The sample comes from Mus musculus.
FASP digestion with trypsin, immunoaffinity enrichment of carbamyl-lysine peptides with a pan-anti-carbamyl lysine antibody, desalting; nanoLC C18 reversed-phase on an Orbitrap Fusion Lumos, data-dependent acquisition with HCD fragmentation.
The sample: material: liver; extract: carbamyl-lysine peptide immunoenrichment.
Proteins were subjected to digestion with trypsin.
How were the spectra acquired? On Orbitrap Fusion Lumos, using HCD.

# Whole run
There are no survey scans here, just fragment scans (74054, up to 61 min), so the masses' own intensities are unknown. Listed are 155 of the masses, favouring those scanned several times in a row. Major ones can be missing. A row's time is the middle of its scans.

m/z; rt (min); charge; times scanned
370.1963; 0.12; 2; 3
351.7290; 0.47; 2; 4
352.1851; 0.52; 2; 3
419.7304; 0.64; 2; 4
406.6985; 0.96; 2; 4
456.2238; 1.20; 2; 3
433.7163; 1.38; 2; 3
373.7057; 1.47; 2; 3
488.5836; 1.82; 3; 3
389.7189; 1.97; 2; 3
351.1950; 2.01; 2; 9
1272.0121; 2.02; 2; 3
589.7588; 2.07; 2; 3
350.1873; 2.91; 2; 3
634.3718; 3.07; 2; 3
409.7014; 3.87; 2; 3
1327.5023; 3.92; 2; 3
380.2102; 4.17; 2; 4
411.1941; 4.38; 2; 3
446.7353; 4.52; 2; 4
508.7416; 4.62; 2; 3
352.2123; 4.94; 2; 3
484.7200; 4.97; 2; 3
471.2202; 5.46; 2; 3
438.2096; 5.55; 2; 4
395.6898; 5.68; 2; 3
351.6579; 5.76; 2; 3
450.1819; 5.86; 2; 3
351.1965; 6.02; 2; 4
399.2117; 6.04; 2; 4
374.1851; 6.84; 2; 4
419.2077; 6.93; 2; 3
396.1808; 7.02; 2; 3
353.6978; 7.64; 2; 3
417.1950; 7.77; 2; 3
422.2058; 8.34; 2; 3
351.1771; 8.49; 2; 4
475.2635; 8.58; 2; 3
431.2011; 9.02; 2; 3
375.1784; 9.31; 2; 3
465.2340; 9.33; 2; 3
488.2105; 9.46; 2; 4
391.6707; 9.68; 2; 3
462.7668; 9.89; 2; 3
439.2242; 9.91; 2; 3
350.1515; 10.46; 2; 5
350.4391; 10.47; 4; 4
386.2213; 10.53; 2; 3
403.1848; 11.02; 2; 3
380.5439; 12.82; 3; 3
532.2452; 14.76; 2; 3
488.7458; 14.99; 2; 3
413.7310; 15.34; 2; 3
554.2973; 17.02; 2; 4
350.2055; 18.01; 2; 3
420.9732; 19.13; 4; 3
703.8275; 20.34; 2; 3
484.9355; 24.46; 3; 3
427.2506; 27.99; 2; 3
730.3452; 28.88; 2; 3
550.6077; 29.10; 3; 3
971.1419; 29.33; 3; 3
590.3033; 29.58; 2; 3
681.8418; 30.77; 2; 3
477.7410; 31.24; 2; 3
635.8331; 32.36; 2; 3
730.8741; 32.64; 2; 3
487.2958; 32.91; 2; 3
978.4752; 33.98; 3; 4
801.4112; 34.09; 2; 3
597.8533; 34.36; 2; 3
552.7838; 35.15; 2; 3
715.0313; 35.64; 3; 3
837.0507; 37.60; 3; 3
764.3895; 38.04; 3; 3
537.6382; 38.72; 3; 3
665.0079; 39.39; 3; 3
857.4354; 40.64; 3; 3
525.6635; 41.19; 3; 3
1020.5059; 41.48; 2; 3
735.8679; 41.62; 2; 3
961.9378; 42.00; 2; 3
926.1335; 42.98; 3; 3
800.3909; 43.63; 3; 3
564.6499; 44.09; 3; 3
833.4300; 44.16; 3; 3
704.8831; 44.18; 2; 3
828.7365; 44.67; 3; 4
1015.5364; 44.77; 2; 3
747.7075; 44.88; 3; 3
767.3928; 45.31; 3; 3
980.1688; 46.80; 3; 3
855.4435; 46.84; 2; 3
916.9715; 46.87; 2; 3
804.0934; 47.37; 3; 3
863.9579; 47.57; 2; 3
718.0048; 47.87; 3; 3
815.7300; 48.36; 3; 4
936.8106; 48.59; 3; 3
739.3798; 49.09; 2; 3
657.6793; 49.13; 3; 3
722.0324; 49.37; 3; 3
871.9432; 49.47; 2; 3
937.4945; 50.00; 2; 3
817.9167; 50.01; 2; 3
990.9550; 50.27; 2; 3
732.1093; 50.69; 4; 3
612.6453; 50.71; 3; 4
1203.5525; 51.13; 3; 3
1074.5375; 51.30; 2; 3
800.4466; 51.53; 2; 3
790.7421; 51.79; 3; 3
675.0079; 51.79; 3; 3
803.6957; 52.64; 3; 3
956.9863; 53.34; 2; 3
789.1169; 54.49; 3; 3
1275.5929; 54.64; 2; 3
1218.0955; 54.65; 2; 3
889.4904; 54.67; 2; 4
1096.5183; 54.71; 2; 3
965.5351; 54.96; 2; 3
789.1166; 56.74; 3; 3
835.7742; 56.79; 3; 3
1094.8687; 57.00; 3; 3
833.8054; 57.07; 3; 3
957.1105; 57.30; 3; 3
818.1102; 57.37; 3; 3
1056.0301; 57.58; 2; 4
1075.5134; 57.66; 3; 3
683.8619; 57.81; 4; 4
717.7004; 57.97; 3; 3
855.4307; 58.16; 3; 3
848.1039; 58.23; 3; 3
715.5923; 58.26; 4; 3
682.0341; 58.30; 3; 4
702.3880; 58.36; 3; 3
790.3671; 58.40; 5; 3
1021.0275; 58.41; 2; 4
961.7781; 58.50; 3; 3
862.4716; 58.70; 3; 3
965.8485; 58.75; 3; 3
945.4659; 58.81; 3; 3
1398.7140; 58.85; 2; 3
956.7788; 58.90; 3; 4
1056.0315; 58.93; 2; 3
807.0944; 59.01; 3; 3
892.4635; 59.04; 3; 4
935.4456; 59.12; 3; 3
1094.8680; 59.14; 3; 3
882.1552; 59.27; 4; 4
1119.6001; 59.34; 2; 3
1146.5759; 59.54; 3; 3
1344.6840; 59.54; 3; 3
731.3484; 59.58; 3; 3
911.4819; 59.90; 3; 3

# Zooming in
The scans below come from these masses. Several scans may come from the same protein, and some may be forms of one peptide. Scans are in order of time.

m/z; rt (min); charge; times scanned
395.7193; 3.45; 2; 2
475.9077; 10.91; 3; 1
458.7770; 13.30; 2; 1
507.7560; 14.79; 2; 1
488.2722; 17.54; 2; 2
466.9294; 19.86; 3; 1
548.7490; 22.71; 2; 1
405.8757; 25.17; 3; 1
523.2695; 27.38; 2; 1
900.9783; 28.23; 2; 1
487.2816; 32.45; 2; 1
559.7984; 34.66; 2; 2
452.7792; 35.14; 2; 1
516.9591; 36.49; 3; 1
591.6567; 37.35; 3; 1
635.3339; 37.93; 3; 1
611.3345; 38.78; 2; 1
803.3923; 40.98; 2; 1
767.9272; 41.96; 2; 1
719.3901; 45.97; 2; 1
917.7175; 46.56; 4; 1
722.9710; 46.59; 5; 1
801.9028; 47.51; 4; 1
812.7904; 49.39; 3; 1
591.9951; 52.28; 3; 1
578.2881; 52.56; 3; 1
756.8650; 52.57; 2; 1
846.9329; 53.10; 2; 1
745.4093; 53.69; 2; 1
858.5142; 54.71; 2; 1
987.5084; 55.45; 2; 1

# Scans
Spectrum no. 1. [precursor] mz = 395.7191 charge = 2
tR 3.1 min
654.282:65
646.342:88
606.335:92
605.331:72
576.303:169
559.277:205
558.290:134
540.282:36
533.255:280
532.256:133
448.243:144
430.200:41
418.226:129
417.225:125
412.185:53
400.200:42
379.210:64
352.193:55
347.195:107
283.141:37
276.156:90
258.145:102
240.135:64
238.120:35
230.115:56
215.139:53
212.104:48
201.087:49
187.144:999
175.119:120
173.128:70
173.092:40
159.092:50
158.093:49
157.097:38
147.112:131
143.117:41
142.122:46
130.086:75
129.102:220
Call: TIQTAEK
Reliability: 99%
Runners-up: none found
Interpreted peaks: a2 (187.14), y1-H2O (129.10), y5-NH3 (559.28), y5 (576.30), y4 (448.24), y5-H2O (558.29), y1 (147.11), y3 (347.20), y2-H2O (258.15), y2 (276.16), y1-NH3 (130.09), internal QT (230.12), b2 (215.14), internal AE (201.09), internal QT-H2O (212.10), internal TA (173.09)

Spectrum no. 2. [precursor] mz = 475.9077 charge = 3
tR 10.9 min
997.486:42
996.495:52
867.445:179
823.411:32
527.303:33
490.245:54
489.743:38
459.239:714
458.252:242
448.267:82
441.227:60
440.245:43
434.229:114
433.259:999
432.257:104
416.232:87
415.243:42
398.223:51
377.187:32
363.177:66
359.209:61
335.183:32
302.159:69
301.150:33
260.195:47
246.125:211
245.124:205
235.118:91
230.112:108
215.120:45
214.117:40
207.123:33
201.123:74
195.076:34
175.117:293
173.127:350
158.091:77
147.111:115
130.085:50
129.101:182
Call: TVTQEPENHSKR
Reliability: 90%
Runners-up: none found
Interpreted peaks: a2 (173.13), y1 (175.12), y7 (867.45), y7 2+ (434.23), y1-NH3 (158.09), b2 (201.12), y8 (996.50), y8-H2O 2+ (489.74), y4 (527.30), y6-NH3 2+ (377.19)

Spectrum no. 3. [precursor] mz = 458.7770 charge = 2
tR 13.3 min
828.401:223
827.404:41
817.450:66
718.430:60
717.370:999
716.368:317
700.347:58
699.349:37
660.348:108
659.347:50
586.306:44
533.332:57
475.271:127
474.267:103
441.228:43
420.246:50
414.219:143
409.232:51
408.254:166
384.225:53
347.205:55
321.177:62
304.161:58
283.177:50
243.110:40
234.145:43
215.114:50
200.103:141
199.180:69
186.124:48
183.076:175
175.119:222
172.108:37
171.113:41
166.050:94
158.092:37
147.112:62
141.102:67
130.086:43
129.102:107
Call: TPK[+57.0215]IVSSK
Reliability: 40%
Runners-up: something else, probability 60%
Interpreted peaks: y7 2+ (408.25), y1-H2O (129.10), y3 (321.18), y1 (147.11), y5 (533.33), b3 (384.23), y4 (420.25), y1-NH3 (130.09), y2 (234.15), a2 (171.11)

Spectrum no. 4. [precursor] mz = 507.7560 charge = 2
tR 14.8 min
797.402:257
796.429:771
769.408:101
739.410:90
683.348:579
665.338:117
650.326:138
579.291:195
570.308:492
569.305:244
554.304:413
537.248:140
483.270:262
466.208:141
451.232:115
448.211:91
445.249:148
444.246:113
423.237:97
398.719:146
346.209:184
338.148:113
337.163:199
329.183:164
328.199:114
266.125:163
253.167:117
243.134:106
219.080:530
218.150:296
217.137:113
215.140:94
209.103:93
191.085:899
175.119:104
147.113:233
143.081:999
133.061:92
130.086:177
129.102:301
Call: SMLEAHQAK
Reliability: 99%
Runners-up: none found
Interpreted peaks: a2 (191.09), y7 (796.43), y6 (683.35), b2 (219.08), y5 (554.30), y1-H2O (129.10), y2 (218.15), y4 (483.27), y1 (147.11), internal AHQ (337.16), y3 (346.21), y1-NH3 (130.09), y3-NH3 (329.18), internal HQ (266.13), y7 2+ (398.72), internal EAHQ (466.21), y6-H2O (665.34), internal LEAH (451.23), y3-H2O (328.20), internal EAH (338.15), internal LE (243.13), internal LE-CO (215.14), internal AH (209.10)

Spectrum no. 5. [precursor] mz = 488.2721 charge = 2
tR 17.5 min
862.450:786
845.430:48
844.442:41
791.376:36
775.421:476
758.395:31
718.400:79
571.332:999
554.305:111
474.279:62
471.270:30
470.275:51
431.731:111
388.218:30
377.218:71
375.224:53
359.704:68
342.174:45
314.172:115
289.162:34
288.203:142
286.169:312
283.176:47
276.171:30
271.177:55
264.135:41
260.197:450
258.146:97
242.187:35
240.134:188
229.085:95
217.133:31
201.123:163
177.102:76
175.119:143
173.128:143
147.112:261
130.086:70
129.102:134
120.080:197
Call: ISGFPK[+57.0215]NR
Reliability: 90%
Runners-up: none found
Interpreted peaks: y4 (571.33), y7 (862.45), y6 (775.42), y4 2+ (286.17), imm(F) (120.08), b3-H2O (240.13), b2 (201.12), y1 (175.12), a2 (173.13), y7 2+ (431.73), y4-NH3 (554.31), b3 (258.15), y5 (718.40), y5 2+ (359.70), y3 (474.28), y7-NH3 (845.43), internal PK[+57.0215] (283.18), y7-H2O (844.44), y2 (289.16), y6-NH3 (758.40), y6 2+ (388.22)

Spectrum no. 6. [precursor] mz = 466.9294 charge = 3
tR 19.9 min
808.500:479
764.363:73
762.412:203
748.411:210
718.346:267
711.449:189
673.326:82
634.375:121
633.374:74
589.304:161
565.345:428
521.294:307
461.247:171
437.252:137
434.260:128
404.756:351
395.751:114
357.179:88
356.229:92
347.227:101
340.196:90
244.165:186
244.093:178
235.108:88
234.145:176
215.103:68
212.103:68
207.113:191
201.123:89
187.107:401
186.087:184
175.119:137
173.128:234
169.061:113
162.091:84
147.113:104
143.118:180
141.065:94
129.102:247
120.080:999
Call: FSLQDPPNKKPK
Reliability: 90%
Runners-up: none found
Interpreted peaks: imm(F) (120.08), y7 (808.50), internal PPNKK (565.35), y7 2+ (404.76), y1-H2O (129.10), a2 (207.11), y6 (711.45), y2 (244.17), internal PPNK (437.25), y1 (147.11), y6 2+ (356.23), internal PNK (340.20), internal LQD (357.18), b2 (235.11)
Likely co-fragmented peptide: ANNLSSLSK (2+), giving b2 (186.09), y2 (234.15), y3 (347.23), y4 (434.26), y5 (521.29), y6 (634.38)

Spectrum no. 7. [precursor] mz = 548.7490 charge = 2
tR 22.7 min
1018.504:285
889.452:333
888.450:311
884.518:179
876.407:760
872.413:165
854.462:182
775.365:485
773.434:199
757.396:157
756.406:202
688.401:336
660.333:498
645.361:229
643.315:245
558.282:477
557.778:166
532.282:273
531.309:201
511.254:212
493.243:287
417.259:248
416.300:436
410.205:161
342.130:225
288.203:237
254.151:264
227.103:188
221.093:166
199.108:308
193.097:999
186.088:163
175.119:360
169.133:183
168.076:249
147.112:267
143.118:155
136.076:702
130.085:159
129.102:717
Call: GYTDQDLER
Reliability: 99%
Runners-up: none found
Interpreted peaks: a2 (193.10), y7 (876.41), imm(Y) (136.08), y5 (660.33), y6 (775.37), y1 (175.12), y4 (532.28), y5-NH3 (643.32), b2 (221.09)

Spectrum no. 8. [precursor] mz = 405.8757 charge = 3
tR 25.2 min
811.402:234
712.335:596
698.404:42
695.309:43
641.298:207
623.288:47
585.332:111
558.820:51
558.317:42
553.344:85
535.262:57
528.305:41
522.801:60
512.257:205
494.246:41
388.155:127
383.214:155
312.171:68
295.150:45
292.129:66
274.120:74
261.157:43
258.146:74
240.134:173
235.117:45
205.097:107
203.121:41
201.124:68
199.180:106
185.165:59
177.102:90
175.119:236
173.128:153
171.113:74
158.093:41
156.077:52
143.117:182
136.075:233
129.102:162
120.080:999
Call: FGSLVAEEAHR
Reliability: 99%
Runners-up: none found
Interpreted peaks: imm(F) (120.08), y6 (712.34), y1 (175.12), y7 (811.40), y5 (641.30), y4 (512.26), internal VA-CO (143.12), internal GSL-H2O (240.13), y3 (383.21), internal SL-CO (173.13), b2 (205.10), a2 (177.10), internal GSL (258.15), internal VA (171.11), b3-H2O (274.12), internal SL (201.12), b3 (292.13), y5-H2O (623.29), y2-NH3 (295.15), y6-NH3 (695.31), y4-H2O (494.25), y1-NH3 (158.09)

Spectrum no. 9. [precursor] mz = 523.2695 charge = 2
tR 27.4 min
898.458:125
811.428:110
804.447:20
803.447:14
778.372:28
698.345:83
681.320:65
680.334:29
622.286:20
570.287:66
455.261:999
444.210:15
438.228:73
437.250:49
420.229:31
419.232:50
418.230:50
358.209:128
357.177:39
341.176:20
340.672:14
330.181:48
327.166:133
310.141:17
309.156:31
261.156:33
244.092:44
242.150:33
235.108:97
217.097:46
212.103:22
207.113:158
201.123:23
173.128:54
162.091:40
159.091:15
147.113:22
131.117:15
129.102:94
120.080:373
Against scan 6, the neutral mass is about 353.24 Da lighter. Recurring here: that scan's b2 and y1. Shifted by that mass: that scan's y6 to 358.21 (y3 here), y7 to 455.26 (y4 here).
Call: FSLQDPPNK
Reliability: 99%
Runners-up: none found
Interpreted peaks: y4 (455.26), imm(F) (120.08), a2 (207.11), y3 (358.21), y8 (898.46), y7 (811.43), b2 (235.11), y1-H2O (129.10), y6 (698.35), y5 (570.29), y6-NH3 (681.32), internal SL-CO (173.13), y4-H2O (437.25), b3-H2O (330.18), b2-H2O (217.10), internal QD (244.09), internal LQD (357.18), internal LQ (242.15), y2 (261.16), internal PPN (309.16), y6-H2O (680.33), internal SL (201.12), y1 (147.11), internal PN (212.10), internal DPP (310.14), internal SLQD (444.21), y6-H2O 2+ (340.67)

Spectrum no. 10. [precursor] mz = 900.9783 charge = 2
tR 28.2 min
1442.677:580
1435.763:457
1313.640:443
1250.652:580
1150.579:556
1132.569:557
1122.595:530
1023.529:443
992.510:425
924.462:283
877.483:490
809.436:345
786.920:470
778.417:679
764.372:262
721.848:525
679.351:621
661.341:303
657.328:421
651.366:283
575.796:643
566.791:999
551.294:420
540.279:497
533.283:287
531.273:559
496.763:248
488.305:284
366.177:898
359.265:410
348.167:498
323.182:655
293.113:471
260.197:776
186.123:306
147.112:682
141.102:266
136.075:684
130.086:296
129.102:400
Call: EVHK[+57.0215]QVVDSAYEVIK
Reliability: 90%
Runners-up: none found
Interpreted peaks: b10-H2O 2+ (566.79), b3 (366.18), y2 (260.20), imm(Y) (136.08), y1 (147.11), b6 (778.42), internal HK[+57.0215] (323.18), b10 2+ (575.80), b5 (679.35), b12 (1442.68), y11 (1250.65), b9-H2O 2+ (531.27), b10-H2O (1132.57), b10 (1150.58), y10 (1122.60), b12 2+ (721.85), b3-H2O (348.17), b9 2+ (540.28), b7 (877.48), internal YE (293.11), y13 2+ (786.92), y12 (1435.76), b11 (1313.64), y9 (1023.53), b8 (992.51), b11 2+ (657.33), b4 (551.29), y3 (359.27), y1-H2O (129.10), y7 (809.44), b5-H2O (661.34), y1-NH3 (130.09), b4-H2O (533.28), y4 (488.31), y8 (924.46), y5 (651.37), b8 2+ (496.76)

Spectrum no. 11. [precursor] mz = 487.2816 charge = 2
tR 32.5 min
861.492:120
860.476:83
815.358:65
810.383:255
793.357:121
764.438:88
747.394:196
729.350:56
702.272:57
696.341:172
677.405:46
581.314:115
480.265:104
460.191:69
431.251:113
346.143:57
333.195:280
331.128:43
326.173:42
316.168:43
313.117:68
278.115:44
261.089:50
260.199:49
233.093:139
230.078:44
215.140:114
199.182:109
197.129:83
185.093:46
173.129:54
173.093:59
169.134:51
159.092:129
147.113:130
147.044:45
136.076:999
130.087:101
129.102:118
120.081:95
Call: ILGEDSVLK
Reliability: 99%
Runners-up: none found
Interpreted peaks: y7 (747.39), y1 (147.11), y1-H2O (129.10), y4-NH3 2+ (215.14), a2 (199.18), y1-NH3 (130.09), y8 (860.48), y2 (260.20)

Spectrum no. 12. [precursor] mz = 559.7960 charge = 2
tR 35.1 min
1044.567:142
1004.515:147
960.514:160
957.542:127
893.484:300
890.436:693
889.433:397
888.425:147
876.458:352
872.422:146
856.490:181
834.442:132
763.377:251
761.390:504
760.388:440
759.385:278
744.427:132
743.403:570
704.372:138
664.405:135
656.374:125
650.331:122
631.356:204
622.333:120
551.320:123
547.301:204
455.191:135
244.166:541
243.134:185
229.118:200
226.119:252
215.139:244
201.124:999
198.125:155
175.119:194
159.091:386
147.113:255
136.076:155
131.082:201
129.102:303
Call: SADTLWGIQK
Reliability: 85%
Runners-up: LELSEPQFR, probability 5%
Interpreted peaks (first sequence): imm(W) (159.09), y1-H2O (129.10), y1 (147.11), y5 (631.36), a2 (131.08), y8 (960.51), y6 (744.43)
Likely co-fragmented peptide: QSMWTSTISSHLATK (3+), giving y6 (656.37), y7 (743.40), y8 (856.49), y9 (957.54), y10 (1044.57)

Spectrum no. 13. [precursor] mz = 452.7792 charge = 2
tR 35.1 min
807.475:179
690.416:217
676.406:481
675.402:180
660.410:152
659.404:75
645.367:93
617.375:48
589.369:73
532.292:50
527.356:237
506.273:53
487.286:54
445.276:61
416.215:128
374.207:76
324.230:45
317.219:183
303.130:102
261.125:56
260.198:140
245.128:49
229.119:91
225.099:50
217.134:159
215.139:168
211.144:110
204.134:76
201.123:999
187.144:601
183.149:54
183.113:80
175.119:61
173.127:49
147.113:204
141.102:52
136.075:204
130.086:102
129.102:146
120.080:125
Call: TLYPIIGK
Reliability: 99%
Runners-up: none found
Interpreted peaks: a2 (187.14), y5 (527.36), y6 (690.42), imm(Y) (136.08), y1 (147.11), y3 (317.22), b2 (215.14), y1-H2O (129.10), y1-NH3 (130.09), y2 (204.13), internal LYP (374.21), internal PII (324.23)

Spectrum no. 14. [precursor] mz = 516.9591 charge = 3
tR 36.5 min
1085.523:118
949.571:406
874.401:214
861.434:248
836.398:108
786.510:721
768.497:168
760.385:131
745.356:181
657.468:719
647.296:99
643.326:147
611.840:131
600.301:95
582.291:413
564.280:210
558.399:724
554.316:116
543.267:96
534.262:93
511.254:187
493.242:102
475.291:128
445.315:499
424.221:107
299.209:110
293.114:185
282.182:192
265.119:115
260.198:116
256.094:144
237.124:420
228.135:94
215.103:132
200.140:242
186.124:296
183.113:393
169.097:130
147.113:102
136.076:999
Call: QVVDSAYEVIK[+57.0215]LK
Reliability: 80%
Runners-up: QVVDSAYEVIKLK[+57.0215], probability 10%
Interpreted peaks (first sequence): imm(Y) (136.08), y4 (558.40), y6 (786.51), y5 (657.47), y3 (445.32), b6-H2O (582.29), y7 (949.57), a2 (200.14), b8-H2O (874.40), b5-H2O (511.25), internal YE (293.11), b7-H2O (745.36), y6-H2O (768.50), internal VD (215.10), y10 2+ (611.84), y7 2+ (475.29), y2 (260.20), internal YE-CO (265.12), a3 (299.21), b4-H2O (424.22), y1 (147.11), b6 (600.30), b2 (228.14)

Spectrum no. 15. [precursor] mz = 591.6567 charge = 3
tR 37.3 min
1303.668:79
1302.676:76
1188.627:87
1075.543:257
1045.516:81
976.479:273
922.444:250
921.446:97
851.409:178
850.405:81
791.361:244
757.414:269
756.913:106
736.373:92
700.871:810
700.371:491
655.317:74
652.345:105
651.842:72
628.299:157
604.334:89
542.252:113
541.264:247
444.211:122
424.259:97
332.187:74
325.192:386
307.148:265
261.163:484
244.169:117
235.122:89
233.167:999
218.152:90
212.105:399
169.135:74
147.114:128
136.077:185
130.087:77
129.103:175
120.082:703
Call: FIIPNIVK[+57.0215]YSPHC[+57.0215]K
Reliability: 90%
Runners-up: none found
Interpreted peaks: a2 (233.17), y11 2+ isotope (700.87), imm(F) (120.08), y11 2+ (700.37), b2 (261.16), internal PN (212.11), internal IPN (325.19), y7 (976.48), y2 (307.15), y8 (1075.54), y4 (541.26), y6 (791.36), imm(Y) (136.08), y1-H2O (129.10), y5 (628.30), y1 (147.11), y3 (444.21), y12 2+ (756.91), y10 2+ isotope (652.35), internal PNIV (424.26), internal PH (235.12), y9 (1188.63), y10 isotope (1303.67), y1-NH3 (130.09), y10 (1302.68), y10 2+ (651.84)

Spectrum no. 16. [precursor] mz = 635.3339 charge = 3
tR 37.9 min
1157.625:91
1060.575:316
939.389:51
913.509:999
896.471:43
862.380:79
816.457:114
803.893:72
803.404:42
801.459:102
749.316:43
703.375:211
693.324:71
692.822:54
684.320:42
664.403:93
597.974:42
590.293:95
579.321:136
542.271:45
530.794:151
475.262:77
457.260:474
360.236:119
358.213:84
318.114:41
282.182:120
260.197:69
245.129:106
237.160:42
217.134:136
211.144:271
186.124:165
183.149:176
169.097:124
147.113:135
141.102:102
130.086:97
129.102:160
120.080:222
Call: LK[+57.0215]GEMMDLQHGSLFLK
Reliability: 65%
Runners-up: [+57.0215]-LKGEMMDLQHGSLFLK, probability 10%; something else, probability 25%
Interpreted peaks (first sequence): imm(F) (120.08), y1-H2O (129.10), y10 2+ (579.32), y1 (147.11), b2-NH3 (282.18), y7 (801.46), b2-H2O 2+ (141.10), y1-NH3 (130.09), y6 (664.40), y10 (1157.63), b7 (862.38), b12 2+ isotope (693.32), y2 (260.20), b12 2+ (692.82), internal GEM (318.11)

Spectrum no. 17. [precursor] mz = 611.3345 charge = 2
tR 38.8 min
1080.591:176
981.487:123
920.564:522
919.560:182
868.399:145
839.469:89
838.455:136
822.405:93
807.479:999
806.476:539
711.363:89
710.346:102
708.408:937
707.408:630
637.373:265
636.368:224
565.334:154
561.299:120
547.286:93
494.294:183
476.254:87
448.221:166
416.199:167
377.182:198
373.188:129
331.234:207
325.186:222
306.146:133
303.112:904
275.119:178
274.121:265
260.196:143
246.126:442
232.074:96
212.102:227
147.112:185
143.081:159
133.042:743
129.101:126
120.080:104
Call: AAC[+57.0215]LVAAAYALK
Reliability: 99%
Runners-up: none found
Interpreted peaks: b3 (303.11), imm(C(cam)) (133.04), y7 (707.41), y8 (806.48), y6 (636.37), y3 (331.23), internal AAAY (377.18), y1 (147.11), y4 (494.29), y9 (919.56), a3 (275.12), b4 (416.20), b2 (143.08), y5 (565.33), y2 (260.20), internal AAY (306.15), internal C[+57.0215]LV (373.19), y1-H2O (129.10)

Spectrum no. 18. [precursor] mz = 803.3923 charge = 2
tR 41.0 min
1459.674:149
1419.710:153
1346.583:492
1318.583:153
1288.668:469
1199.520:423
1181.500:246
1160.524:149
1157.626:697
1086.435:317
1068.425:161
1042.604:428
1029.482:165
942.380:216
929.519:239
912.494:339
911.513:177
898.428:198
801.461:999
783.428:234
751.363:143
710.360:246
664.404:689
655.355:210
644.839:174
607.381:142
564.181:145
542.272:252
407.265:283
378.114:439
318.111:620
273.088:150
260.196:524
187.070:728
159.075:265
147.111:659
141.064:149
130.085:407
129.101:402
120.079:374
Call: GEMMDLQHGSLFLK
Reliability: 99%
Runners-up: none found
Interpreted peaks: y7 (801.46), b2 (187.07), y10 (1157.63), y6 (664.40), y1 (147.11), b3 (318.11), y2 (260.20), b12 (1346.58), y11 (1288.67), internal MMD (378.11), y9 (1042.60), b11 (1199.52), y1-NH3 (130.09), y1-H2O (129.10), imm(F) (120.08), y8-NH3 (912.49), b10 (1086.44), y3 (407.27), a2 (159.08), b11-H2O (1181.50), y12 2+ (710.36), y8 (929.52), b8 (942.38), y8-H2O (911.51), y11 2+ (644.84), b10-H2O (1068.43), y12 (1419.71), a12 (1318.58), b13 (1459.67), b5 (564.18), y5 (607.38)

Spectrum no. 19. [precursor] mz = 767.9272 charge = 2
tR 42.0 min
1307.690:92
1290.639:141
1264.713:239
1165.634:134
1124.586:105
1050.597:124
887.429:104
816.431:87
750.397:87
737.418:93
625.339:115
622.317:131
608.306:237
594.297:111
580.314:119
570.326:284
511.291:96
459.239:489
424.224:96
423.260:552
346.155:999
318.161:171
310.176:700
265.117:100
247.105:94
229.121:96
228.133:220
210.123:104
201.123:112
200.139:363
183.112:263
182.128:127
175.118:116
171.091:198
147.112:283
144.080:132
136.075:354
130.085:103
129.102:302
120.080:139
Call: QVVDSAYEVIK[+43.0058]LK
Reliability: 30%
Runners-up: something else, probability 70%
Interpreted peaks: b3-NH3 (310.18), a2 (200.14), imm(Y) (136.08), y1-H2O (129.10), y1 (147.11), b2 (228.13), b2-H2O (210.12), y1-NH3 (130.09), b4-H2O (424.22)

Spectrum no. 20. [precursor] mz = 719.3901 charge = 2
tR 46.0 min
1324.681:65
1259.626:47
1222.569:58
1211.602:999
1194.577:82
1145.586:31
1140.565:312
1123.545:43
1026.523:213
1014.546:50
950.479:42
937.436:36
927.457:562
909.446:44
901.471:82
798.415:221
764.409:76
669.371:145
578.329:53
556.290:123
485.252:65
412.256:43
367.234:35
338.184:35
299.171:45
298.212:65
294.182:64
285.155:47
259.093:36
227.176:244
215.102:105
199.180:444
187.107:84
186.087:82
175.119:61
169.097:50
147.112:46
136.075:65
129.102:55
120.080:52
Call: IIANVEEIAFYR
Reliability: 99%
Runners-up: none found
Interpreted peaks: y10 (1211.60), y7 (927.46), a2 (199.18), y9 (1140.57), b2 (227.18), y6 (798.42), y8 (1026.52), y5 (669.37), y4 (556.29), y10-NH3 (1194.58), internal AN (186.09), b3 (298.21), y11 (1324.68), imm(Y) (136.08), y3 (485.25), y1 (175.12), imm(F) (120.08), internal ANV (285.16), internal IAN (299.17), y7-H2O (909.45), y9-NH3 (1123.55), b4 (412.26), internal EE (259.09), y2 (338.18)

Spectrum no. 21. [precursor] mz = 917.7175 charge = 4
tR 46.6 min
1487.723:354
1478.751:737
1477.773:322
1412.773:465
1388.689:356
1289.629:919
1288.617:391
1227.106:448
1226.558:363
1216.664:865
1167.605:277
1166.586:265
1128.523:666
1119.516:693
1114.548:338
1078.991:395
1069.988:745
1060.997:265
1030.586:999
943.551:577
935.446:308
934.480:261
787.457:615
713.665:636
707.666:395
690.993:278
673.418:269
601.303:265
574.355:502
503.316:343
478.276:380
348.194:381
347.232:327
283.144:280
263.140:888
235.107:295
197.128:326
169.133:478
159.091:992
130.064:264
Call: LGVHALSC[+57.0215]HGWVLGEH[+57.0215]GDSSVPVWSGVNVAGVSLK
Reliability: 15%
Runners-up: LGVHALSC[+57.0215]H[+57.0215]GWVLGEHGDSSVPVWSGVNVAGVSLK, probability 15%; something else, probability 70%
Interpreted peaks (first sequence): y11 (1030.59), imm(W) (159.09), y12 (1216.66), b20-H2O 2+ (1069.99), b21-H2O 2+ (1119.52), b21 2+ (1128.52), y8 (787.46), y10 (943.55), y6 (574.36), internal VP-CO (169.13), y14 (1412.77), b20 2+ (1078.99), b5 (478.28), b14 (1487.72), y5 (503.32), y3 (347.23), internal VP (197.13), y23-NH3 2+ (1167.61), y7 (673.42), y33 3+ (1166.59)

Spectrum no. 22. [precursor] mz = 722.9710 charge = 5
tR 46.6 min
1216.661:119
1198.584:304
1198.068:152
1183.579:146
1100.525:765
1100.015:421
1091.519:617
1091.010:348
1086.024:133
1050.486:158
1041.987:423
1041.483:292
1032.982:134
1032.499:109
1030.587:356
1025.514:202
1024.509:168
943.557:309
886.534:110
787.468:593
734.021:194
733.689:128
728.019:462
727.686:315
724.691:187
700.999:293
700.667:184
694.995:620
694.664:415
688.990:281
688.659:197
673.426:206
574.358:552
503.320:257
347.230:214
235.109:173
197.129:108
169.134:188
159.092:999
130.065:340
Call: LGVHALSC[+57.0215]HGWVLGEHGDSSVPVWSGVNVAGVSLK
Reliability: 90%
Runners-up: none found
Interpreted peaks: imm(W) (159.09), b21 2+ isotope (1100.53), b21-H2O 2+ isotope (1091.52), y8 (787.47), y6 (574.36), b20-H2O 2+ isotope (1041.99), b21 2+ (1100.02), y11 (1030.59), b21-H2O 2+ (1091.01), y10 (943.56), b20 3+ isotope (701.00), b20-H2O 2+ (1041.48), y5 (503.32), y3 (347.23), y7 (673.43), b21 3+ isotope (734.02), internal VP-CO (169.13), b20 3+ (700.67), b20 2+ (1050.49), b23 2+ (1198.07), b21 3+ (733.69), y12 (1216.66), y9 (886.53), b10 (1032.50), internal VP (197.13)

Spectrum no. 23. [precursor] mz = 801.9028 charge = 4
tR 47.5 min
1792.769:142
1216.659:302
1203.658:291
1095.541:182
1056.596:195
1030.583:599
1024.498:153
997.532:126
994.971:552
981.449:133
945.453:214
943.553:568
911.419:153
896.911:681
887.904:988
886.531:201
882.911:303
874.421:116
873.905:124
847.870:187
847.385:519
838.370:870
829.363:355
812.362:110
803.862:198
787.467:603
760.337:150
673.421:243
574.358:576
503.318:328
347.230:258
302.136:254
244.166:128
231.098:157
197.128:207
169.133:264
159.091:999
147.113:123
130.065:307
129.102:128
Compared with scan 22, this peptide measures about 406.24 Da lighter. Recurring here: that scan's y5, y6, y7, y8, y9, y10, y11 and y12. Moved by the same mass, divided by the ion's charge: that scan's b20 2+ to 847.39 (b16 2+ here), b21 2+ to 896.91 (b17 2+ here), b23 2+ to 994.97 (b19 2+ here).
Call: ALSC[+57.0215]HGWVLGEHGDSSVPVWSGVNVAGVSLK
Reliability: 99%
Runners-up: none found
Interpreted peaks: imm(W) (159.09), b17-H2O 2+ (887.90), b16-H2O 2+ (838.37), b17 2+ (896.91), y8 (787.47), y11 (1030.58), y6 (574.36), y10 (943.55), b19 2+ (994.97), b16 2+ (847.39), y5 (503.32), y12 (1216.66), internal VP-CO (169.13), y3 (347.23), y7 (673.42), internal VP (197.13), y9 (886.53), b15 2+ (803.86), b8 (911.42), b9 (1024.50), b14 2+ (760.34), a3 (244.17), y1-H2O (129.10), y1 (147.11), b7 (812.36)

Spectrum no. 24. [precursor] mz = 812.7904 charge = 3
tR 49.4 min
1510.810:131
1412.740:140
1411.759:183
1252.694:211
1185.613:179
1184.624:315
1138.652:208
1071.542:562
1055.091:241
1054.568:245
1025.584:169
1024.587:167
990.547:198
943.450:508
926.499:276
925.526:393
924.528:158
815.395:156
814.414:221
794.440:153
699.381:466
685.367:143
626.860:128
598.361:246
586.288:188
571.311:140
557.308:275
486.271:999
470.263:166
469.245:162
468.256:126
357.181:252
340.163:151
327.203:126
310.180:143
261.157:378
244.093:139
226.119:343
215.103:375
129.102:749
Call: ATLK[+43.0058]DQLIVNLLKEEQAPQNK
Reliability: 85%
Runners-up: something else, probability 15%
Interpreted peaks: y4 (486.27), y1-H2O (129.10), y9 (1071.54), y8 (943.45), y2 (261.16), internal PQ (226.12), y10 (1184.62), y5 (557.31), internal DQL (357.18), y7 (814.41), y17 2+ (990.55), y12 (1411.76), b9 (1025.58), b18 2+ (1024.59), internal DQLI (470.26), y4-NH3 (469.25), y16-NH3 2+ (924.53), internal PQN (340.16), y6 (685.37), internal DQ (244.09), y13 (1510.81), b11 2+ (626.86), internal IVN (327.20), y4-H2O (468.26)

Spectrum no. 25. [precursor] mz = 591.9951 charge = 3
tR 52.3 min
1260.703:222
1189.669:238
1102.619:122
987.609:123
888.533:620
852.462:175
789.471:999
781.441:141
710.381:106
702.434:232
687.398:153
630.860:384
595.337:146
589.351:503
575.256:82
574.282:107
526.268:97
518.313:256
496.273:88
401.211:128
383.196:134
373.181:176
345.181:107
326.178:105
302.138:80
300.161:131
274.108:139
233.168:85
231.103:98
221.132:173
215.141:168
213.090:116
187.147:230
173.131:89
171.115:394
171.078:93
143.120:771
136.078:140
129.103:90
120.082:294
Call: GLETIASDVVSLASK[+57.0215]AR
Reliability: 70%
Runners-up: something else, probability 30%
Interpreted peaks: y7 (789.47), a2 (143.12), y8 (888.53), y5 (589.35), b2 (171.12), y12 2+ (630.86), y4 (518.31), y11 (1189.67), y6 (702.43), internal TI-CO (187.15), y12 (1260.70), internal TI (215.14), y13 2+ (687.40), y11 2+ (595.34), internal ASD (274.11), b4-H2O (383.20), b3 (300.16), b4 (401.21), y9 (987.61), y10 (1102.62), b5-H2O (496.27), internal SDV (302.14)

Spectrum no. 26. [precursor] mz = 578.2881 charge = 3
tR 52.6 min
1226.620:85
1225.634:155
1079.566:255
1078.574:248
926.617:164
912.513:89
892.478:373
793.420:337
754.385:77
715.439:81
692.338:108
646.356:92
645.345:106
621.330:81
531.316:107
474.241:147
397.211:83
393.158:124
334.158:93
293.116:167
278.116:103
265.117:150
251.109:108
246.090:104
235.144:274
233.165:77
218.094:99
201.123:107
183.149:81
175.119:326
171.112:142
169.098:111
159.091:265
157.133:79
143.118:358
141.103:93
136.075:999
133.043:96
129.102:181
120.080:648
Call: VYNMFWVFDEVKR
Reliability: 99%
Runners-up: none found
Interpreted peaks: imm(Y) (136.08), imm(F) (120.08), y7 (892.48), y6 (793.42), y1 (175.12), a2 (235.14), imm(W) (159.09), y8 (1078.57), y9 (1225.63), internal NMF (393.16), y4 (531.32), internal NM (246.09), internal YN (278.12), internal NM-CO (218.09), internal FW (334.16), y5 (646.36), y6 2+ (397.21)

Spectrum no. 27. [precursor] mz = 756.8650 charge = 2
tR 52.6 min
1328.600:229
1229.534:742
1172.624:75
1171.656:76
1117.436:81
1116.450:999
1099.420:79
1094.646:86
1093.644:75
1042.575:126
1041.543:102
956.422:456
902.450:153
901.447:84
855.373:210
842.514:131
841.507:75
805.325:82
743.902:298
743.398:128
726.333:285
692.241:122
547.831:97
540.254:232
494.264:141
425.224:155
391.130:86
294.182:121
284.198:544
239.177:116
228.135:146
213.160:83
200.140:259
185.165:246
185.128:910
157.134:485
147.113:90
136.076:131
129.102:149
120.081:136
Call: ALVIC[+57.0215]TEWDMFK
Reliability: 99%
Runners-up: none found
Interpreted peaks: y8 (1116.45), b2 (185.13), y9 (1229.53), b3 (284.20), a2 (157.13), y7 (956.42), y5 (726.33), internal LV-CO (185.17), y4 (540.25), y10 (1328.60), y6 (855.37), y3 (425.22), y1-H2O (129.10), imm(F) (120.08), y2 (294.18), y1 (147.11), internal C[+57.0215]TE (391.13), internal LV (213.16), y8-NH3 (1099.42)

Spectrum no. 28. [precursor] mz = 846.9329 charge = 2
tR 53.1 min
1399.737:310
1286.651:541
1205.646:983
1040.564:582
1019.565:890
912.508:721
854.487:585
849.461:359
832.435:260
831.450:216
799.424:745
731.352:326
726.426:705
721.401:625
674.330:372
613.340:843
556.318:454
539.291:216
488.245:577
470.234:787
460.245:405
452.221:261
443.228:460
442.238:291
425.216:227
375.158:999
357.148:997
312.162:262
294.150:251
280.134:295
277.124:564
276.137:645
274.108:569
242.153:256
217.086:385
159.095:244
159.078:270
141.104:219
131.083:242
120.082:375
Call: SADTLWGIQK[+57.0215]ELQF
Reliability: 75%
Runners-up: something else, probability 25%
Interpreted peaks: b4 (375.16), b4-H2O (357.15), y9 (1205.65), y8 (1019.57), b5-H2O (470.23), y2-H2O (276.14), y5 (721.40), b5 (488.25), b3 (274.11), y2-NH3 (277.12), b11 (1286.65), internal QK[+57.0215]E (443.23), internal IQK[+57.0215]E (556.32), a5 (460.25), internal DT (217.09), imm(F) (120.08), b6 (674.33), y6 (849.46), b7 (731.35), b12 (1399.74), b2 (159.08), y6-NH3 (832.44), internal IQ (242.15), y2 (294.15), imm(W) (159.10), a2 (131.08), y6-H2O (831.45)

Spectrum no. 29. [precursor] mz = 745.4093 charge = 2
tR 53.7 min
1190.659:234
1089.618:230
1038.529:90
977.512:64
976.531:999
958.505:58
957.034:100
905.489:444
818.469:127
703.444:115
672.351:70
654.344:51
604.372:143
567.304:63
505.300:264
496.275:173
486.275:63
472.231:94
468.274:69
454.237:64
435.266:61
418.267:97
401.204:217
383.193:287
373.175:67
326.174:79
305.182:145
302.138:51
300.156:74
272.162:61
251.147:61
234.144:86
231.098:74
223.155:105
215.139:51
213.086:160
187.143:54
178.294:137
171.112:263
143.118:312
Call: GLETIASDVVSLASK
Reliability: 99%
Runners-up: none found
Interpreted peaks: y10 (976.53), y9 (905.49), a2 (143.12), b4-H2O (383.19), y5 (505.30), b2 (171.11), y12 (1190.66), y11 (1089.62), b4 (401.20), b5-H2O (496.28), internal ET-H2O (213.09), y3 (305.18), y6 (604.37), y8 (818.47), y7 (703.44), y4 (418.27), y2 (234.14), b3 (300.16), internal ET (231.10), b7 (672.35), internal ASDV (373.18), b6-H2O (567.30), a3 (272.16), y10-H2O (958.51), internal TI-CO (187.14), internal TI (215.14), b7-H2O (654.34)

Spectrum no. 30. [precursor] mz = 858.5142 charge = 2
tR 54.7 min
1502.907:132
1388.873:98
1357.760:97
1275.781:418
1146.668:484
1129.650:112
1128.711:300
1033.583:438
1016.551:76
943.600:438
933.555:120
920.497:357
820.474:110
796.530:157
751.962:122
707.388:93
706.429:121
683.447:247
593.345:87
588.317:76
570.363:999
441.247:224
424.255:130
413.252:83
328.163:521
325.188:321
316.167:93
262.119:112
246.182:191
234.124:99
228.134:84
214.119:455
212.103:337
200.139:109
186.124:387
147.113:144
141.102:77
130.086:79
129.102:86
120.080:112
Call: NVNIFK[+57.0215]FIIPNIVK
Reliability: 90%
Runners-up: none found
Interpreted peaks: y5 (570.36), b3 (328.16), b9 (1146.67), b2 (214.12), b8 (1033.58), y8 (943.60), y10 (1275.78), a2 (186.12), b7 (920.50), internal PN (212.10), internal IPN (325.19), y9 (1128.71), y6 (683.45), b4 (441.25), y2 (246.18), y7 (796.53), y1 (147.11), y12 (1502.91), internal PNIV (424.26), y12 2+ (751.96), b9-NH3 (1129.65), imm(F) (120.08), internal NI-CO (200.14), y11 (1388.87), b11 (1357.76), internal IFK[+57.0215]F (593.35), y1-H2O (129.10), internal NI (228.13), a4 (413.25), y1-NH3 (130.09), b8-NH3 (1016.55), b5 (588.32)

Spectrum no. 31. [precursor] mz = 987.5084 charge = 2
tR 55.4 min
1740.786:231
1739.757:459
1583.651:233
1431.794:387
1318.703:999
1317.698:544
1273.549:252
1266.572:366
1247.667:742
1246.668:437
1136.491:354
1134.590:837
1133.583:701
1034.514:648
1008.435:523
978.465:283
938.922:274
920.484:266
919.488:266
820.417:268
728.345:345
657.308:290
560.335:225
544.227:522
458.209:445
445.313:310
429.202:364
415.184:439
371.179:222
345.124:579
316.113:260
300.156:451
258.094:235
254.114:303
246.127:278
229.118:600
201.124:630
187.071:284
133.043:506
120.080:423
Call: DLADELALVDVMEDK[+57.0215]LK
Reliability: 70%
Runners-up: something else, probability 30%
Interpreted peaks: y9 isotope (1134.59), y9 (1133.58), y8 (1034.51), a2 (201.12), b2 (229.12), y11 (1317.70), b5 (544.23), b3 (300.16), b4 (415.18), y10 (1246.67), b7 (728.35), y3 (445.31), b6 (657.31), y6 (820.42), y7 isotope (920.48), y7 (919.49), internal ADE (316.11), y4 (560.34)

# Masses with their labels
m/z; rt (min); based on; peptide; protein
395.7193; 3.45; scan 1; TIQTAEK; Abcd2
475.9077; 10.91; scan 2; TVTQEPENHSKR; Abcd2
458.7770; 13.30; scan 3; TPK[+57.0215]IVSSK (only a guess); Ldha, if the peptide is right
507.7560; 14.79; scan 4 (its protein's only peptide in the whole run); SMLEAHQAK; Stra6l (rests on one peptide)
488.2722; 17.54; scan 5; ISGFPK[+57.0215]NR; Ldha
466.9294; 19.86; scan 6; FSLQDPPNKKPK; Ugdh
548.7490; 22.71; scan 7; GYTDQDLER; Abcd2
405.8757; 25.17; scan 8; FGSLVAEEAHR; Abcd2
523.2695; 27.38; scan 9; FSLQDPPNK; Ugdh
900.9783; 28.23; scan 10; EVHK[+57.0215]QVVDSAYEVIK; Ldha
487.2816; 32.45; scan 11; ILGEDSVLK; Abcd2
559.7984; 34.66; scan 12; SADTLWGIQK; Ldha
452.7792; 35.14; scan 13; TLYPIIGK; Abcd2
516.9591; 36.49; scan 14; QVVDSAYEVIK[+57.0215]LK (site uncertain); Ldha
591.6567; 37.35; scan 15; FIIPNIVK[+57.0215]YSPHC[+57.0215]K; Ldha
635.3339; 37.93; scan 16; LK[+57.0215]GEMMDLQHGSLFLK (uncertain); Ldha, if the peptide is right
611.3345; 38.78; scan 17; AAC[+57.0215]LVAAAYALK; Abcd2
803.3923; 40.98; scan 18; GEMMDLQHGSLFLK; Ldha
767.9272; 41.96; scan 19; QVVDSAYEVIK[+43.0058]LK (only a guess); Ldha, if the peptide is right
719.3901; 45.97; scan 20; IIANVEEIAFYR; Abcd2
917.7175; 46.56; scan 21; LGVHALSC[+57.0215]HGWVLGEH[+57.0215]GDSSVPVWSGVNVAGVSLK (only a guess); Ldha, if the peptide is right
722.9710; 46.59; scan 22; LGVHALSC[+57.0215]HGWVLGEHGDSSVPVWSGVNVAGVSLK; Ldha
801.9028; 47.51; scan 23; ALSC[+57.0215]HGWVLGEHGDSSVPVWSGVNVAGVSLK; Ldha
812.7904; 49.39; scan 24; ATLK[+43.0058]DQLIVNLLKEEQAPQNK; Ldha
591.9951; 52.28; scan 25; GLETIASDVVSLASK[+57.0215]AR (uncertain); Dlat, if the peptide is right
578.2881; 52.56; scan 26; VYNMFWVFDEVKR; Abcd2
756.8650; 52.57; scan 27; ALVIC[+57.0215]TEWDMFK; Ugdh
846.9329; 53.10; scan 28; SADTLWGIQK[+57.0215]ELQF (uncertain); Ldha, if the peptide is right
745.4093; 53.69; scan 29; GLETIASDVVSLASK; Dlat
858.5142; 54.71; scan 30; NVNIFK[+57.0215]FIIPNIVK; Ldha
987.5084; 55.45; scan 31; DLADELALVDVMEDK[+57.0215]LK (uncertain); Ldha, if the peptide is right

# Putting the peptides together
- Scans 1, 2, 7, 8, 11, 13, 17, 20 and 26: 9 peptides of ATP-binding cassette sub-family D member 2 (Abcd2, Q61285). These scans cover residues 23-42, 278-288, 299-310, 425-437, 443-454, 575-583 and 724-739 of its 741 residues.
- Scans 5, 10, 12, 14, 15, 18, 22, 23, 24 and 30: 10 peptides of L-lactate dehydrogenase A chain (Ldha, P06151). These scans cover residues 2-22, 60-73, 113-132, 150-157, 178-212, 229-245 and 319-328 of its 332 residues. Scans 3, 16, 19, 21, 28 and 31 may belong here too.
- Scans 6, 9 and 27: 3 peptides of UDP-glucose 6-dehydrogenase (Ugdh, O70475). These scans cover residues 410-421 and 481-492 of its 493 residues.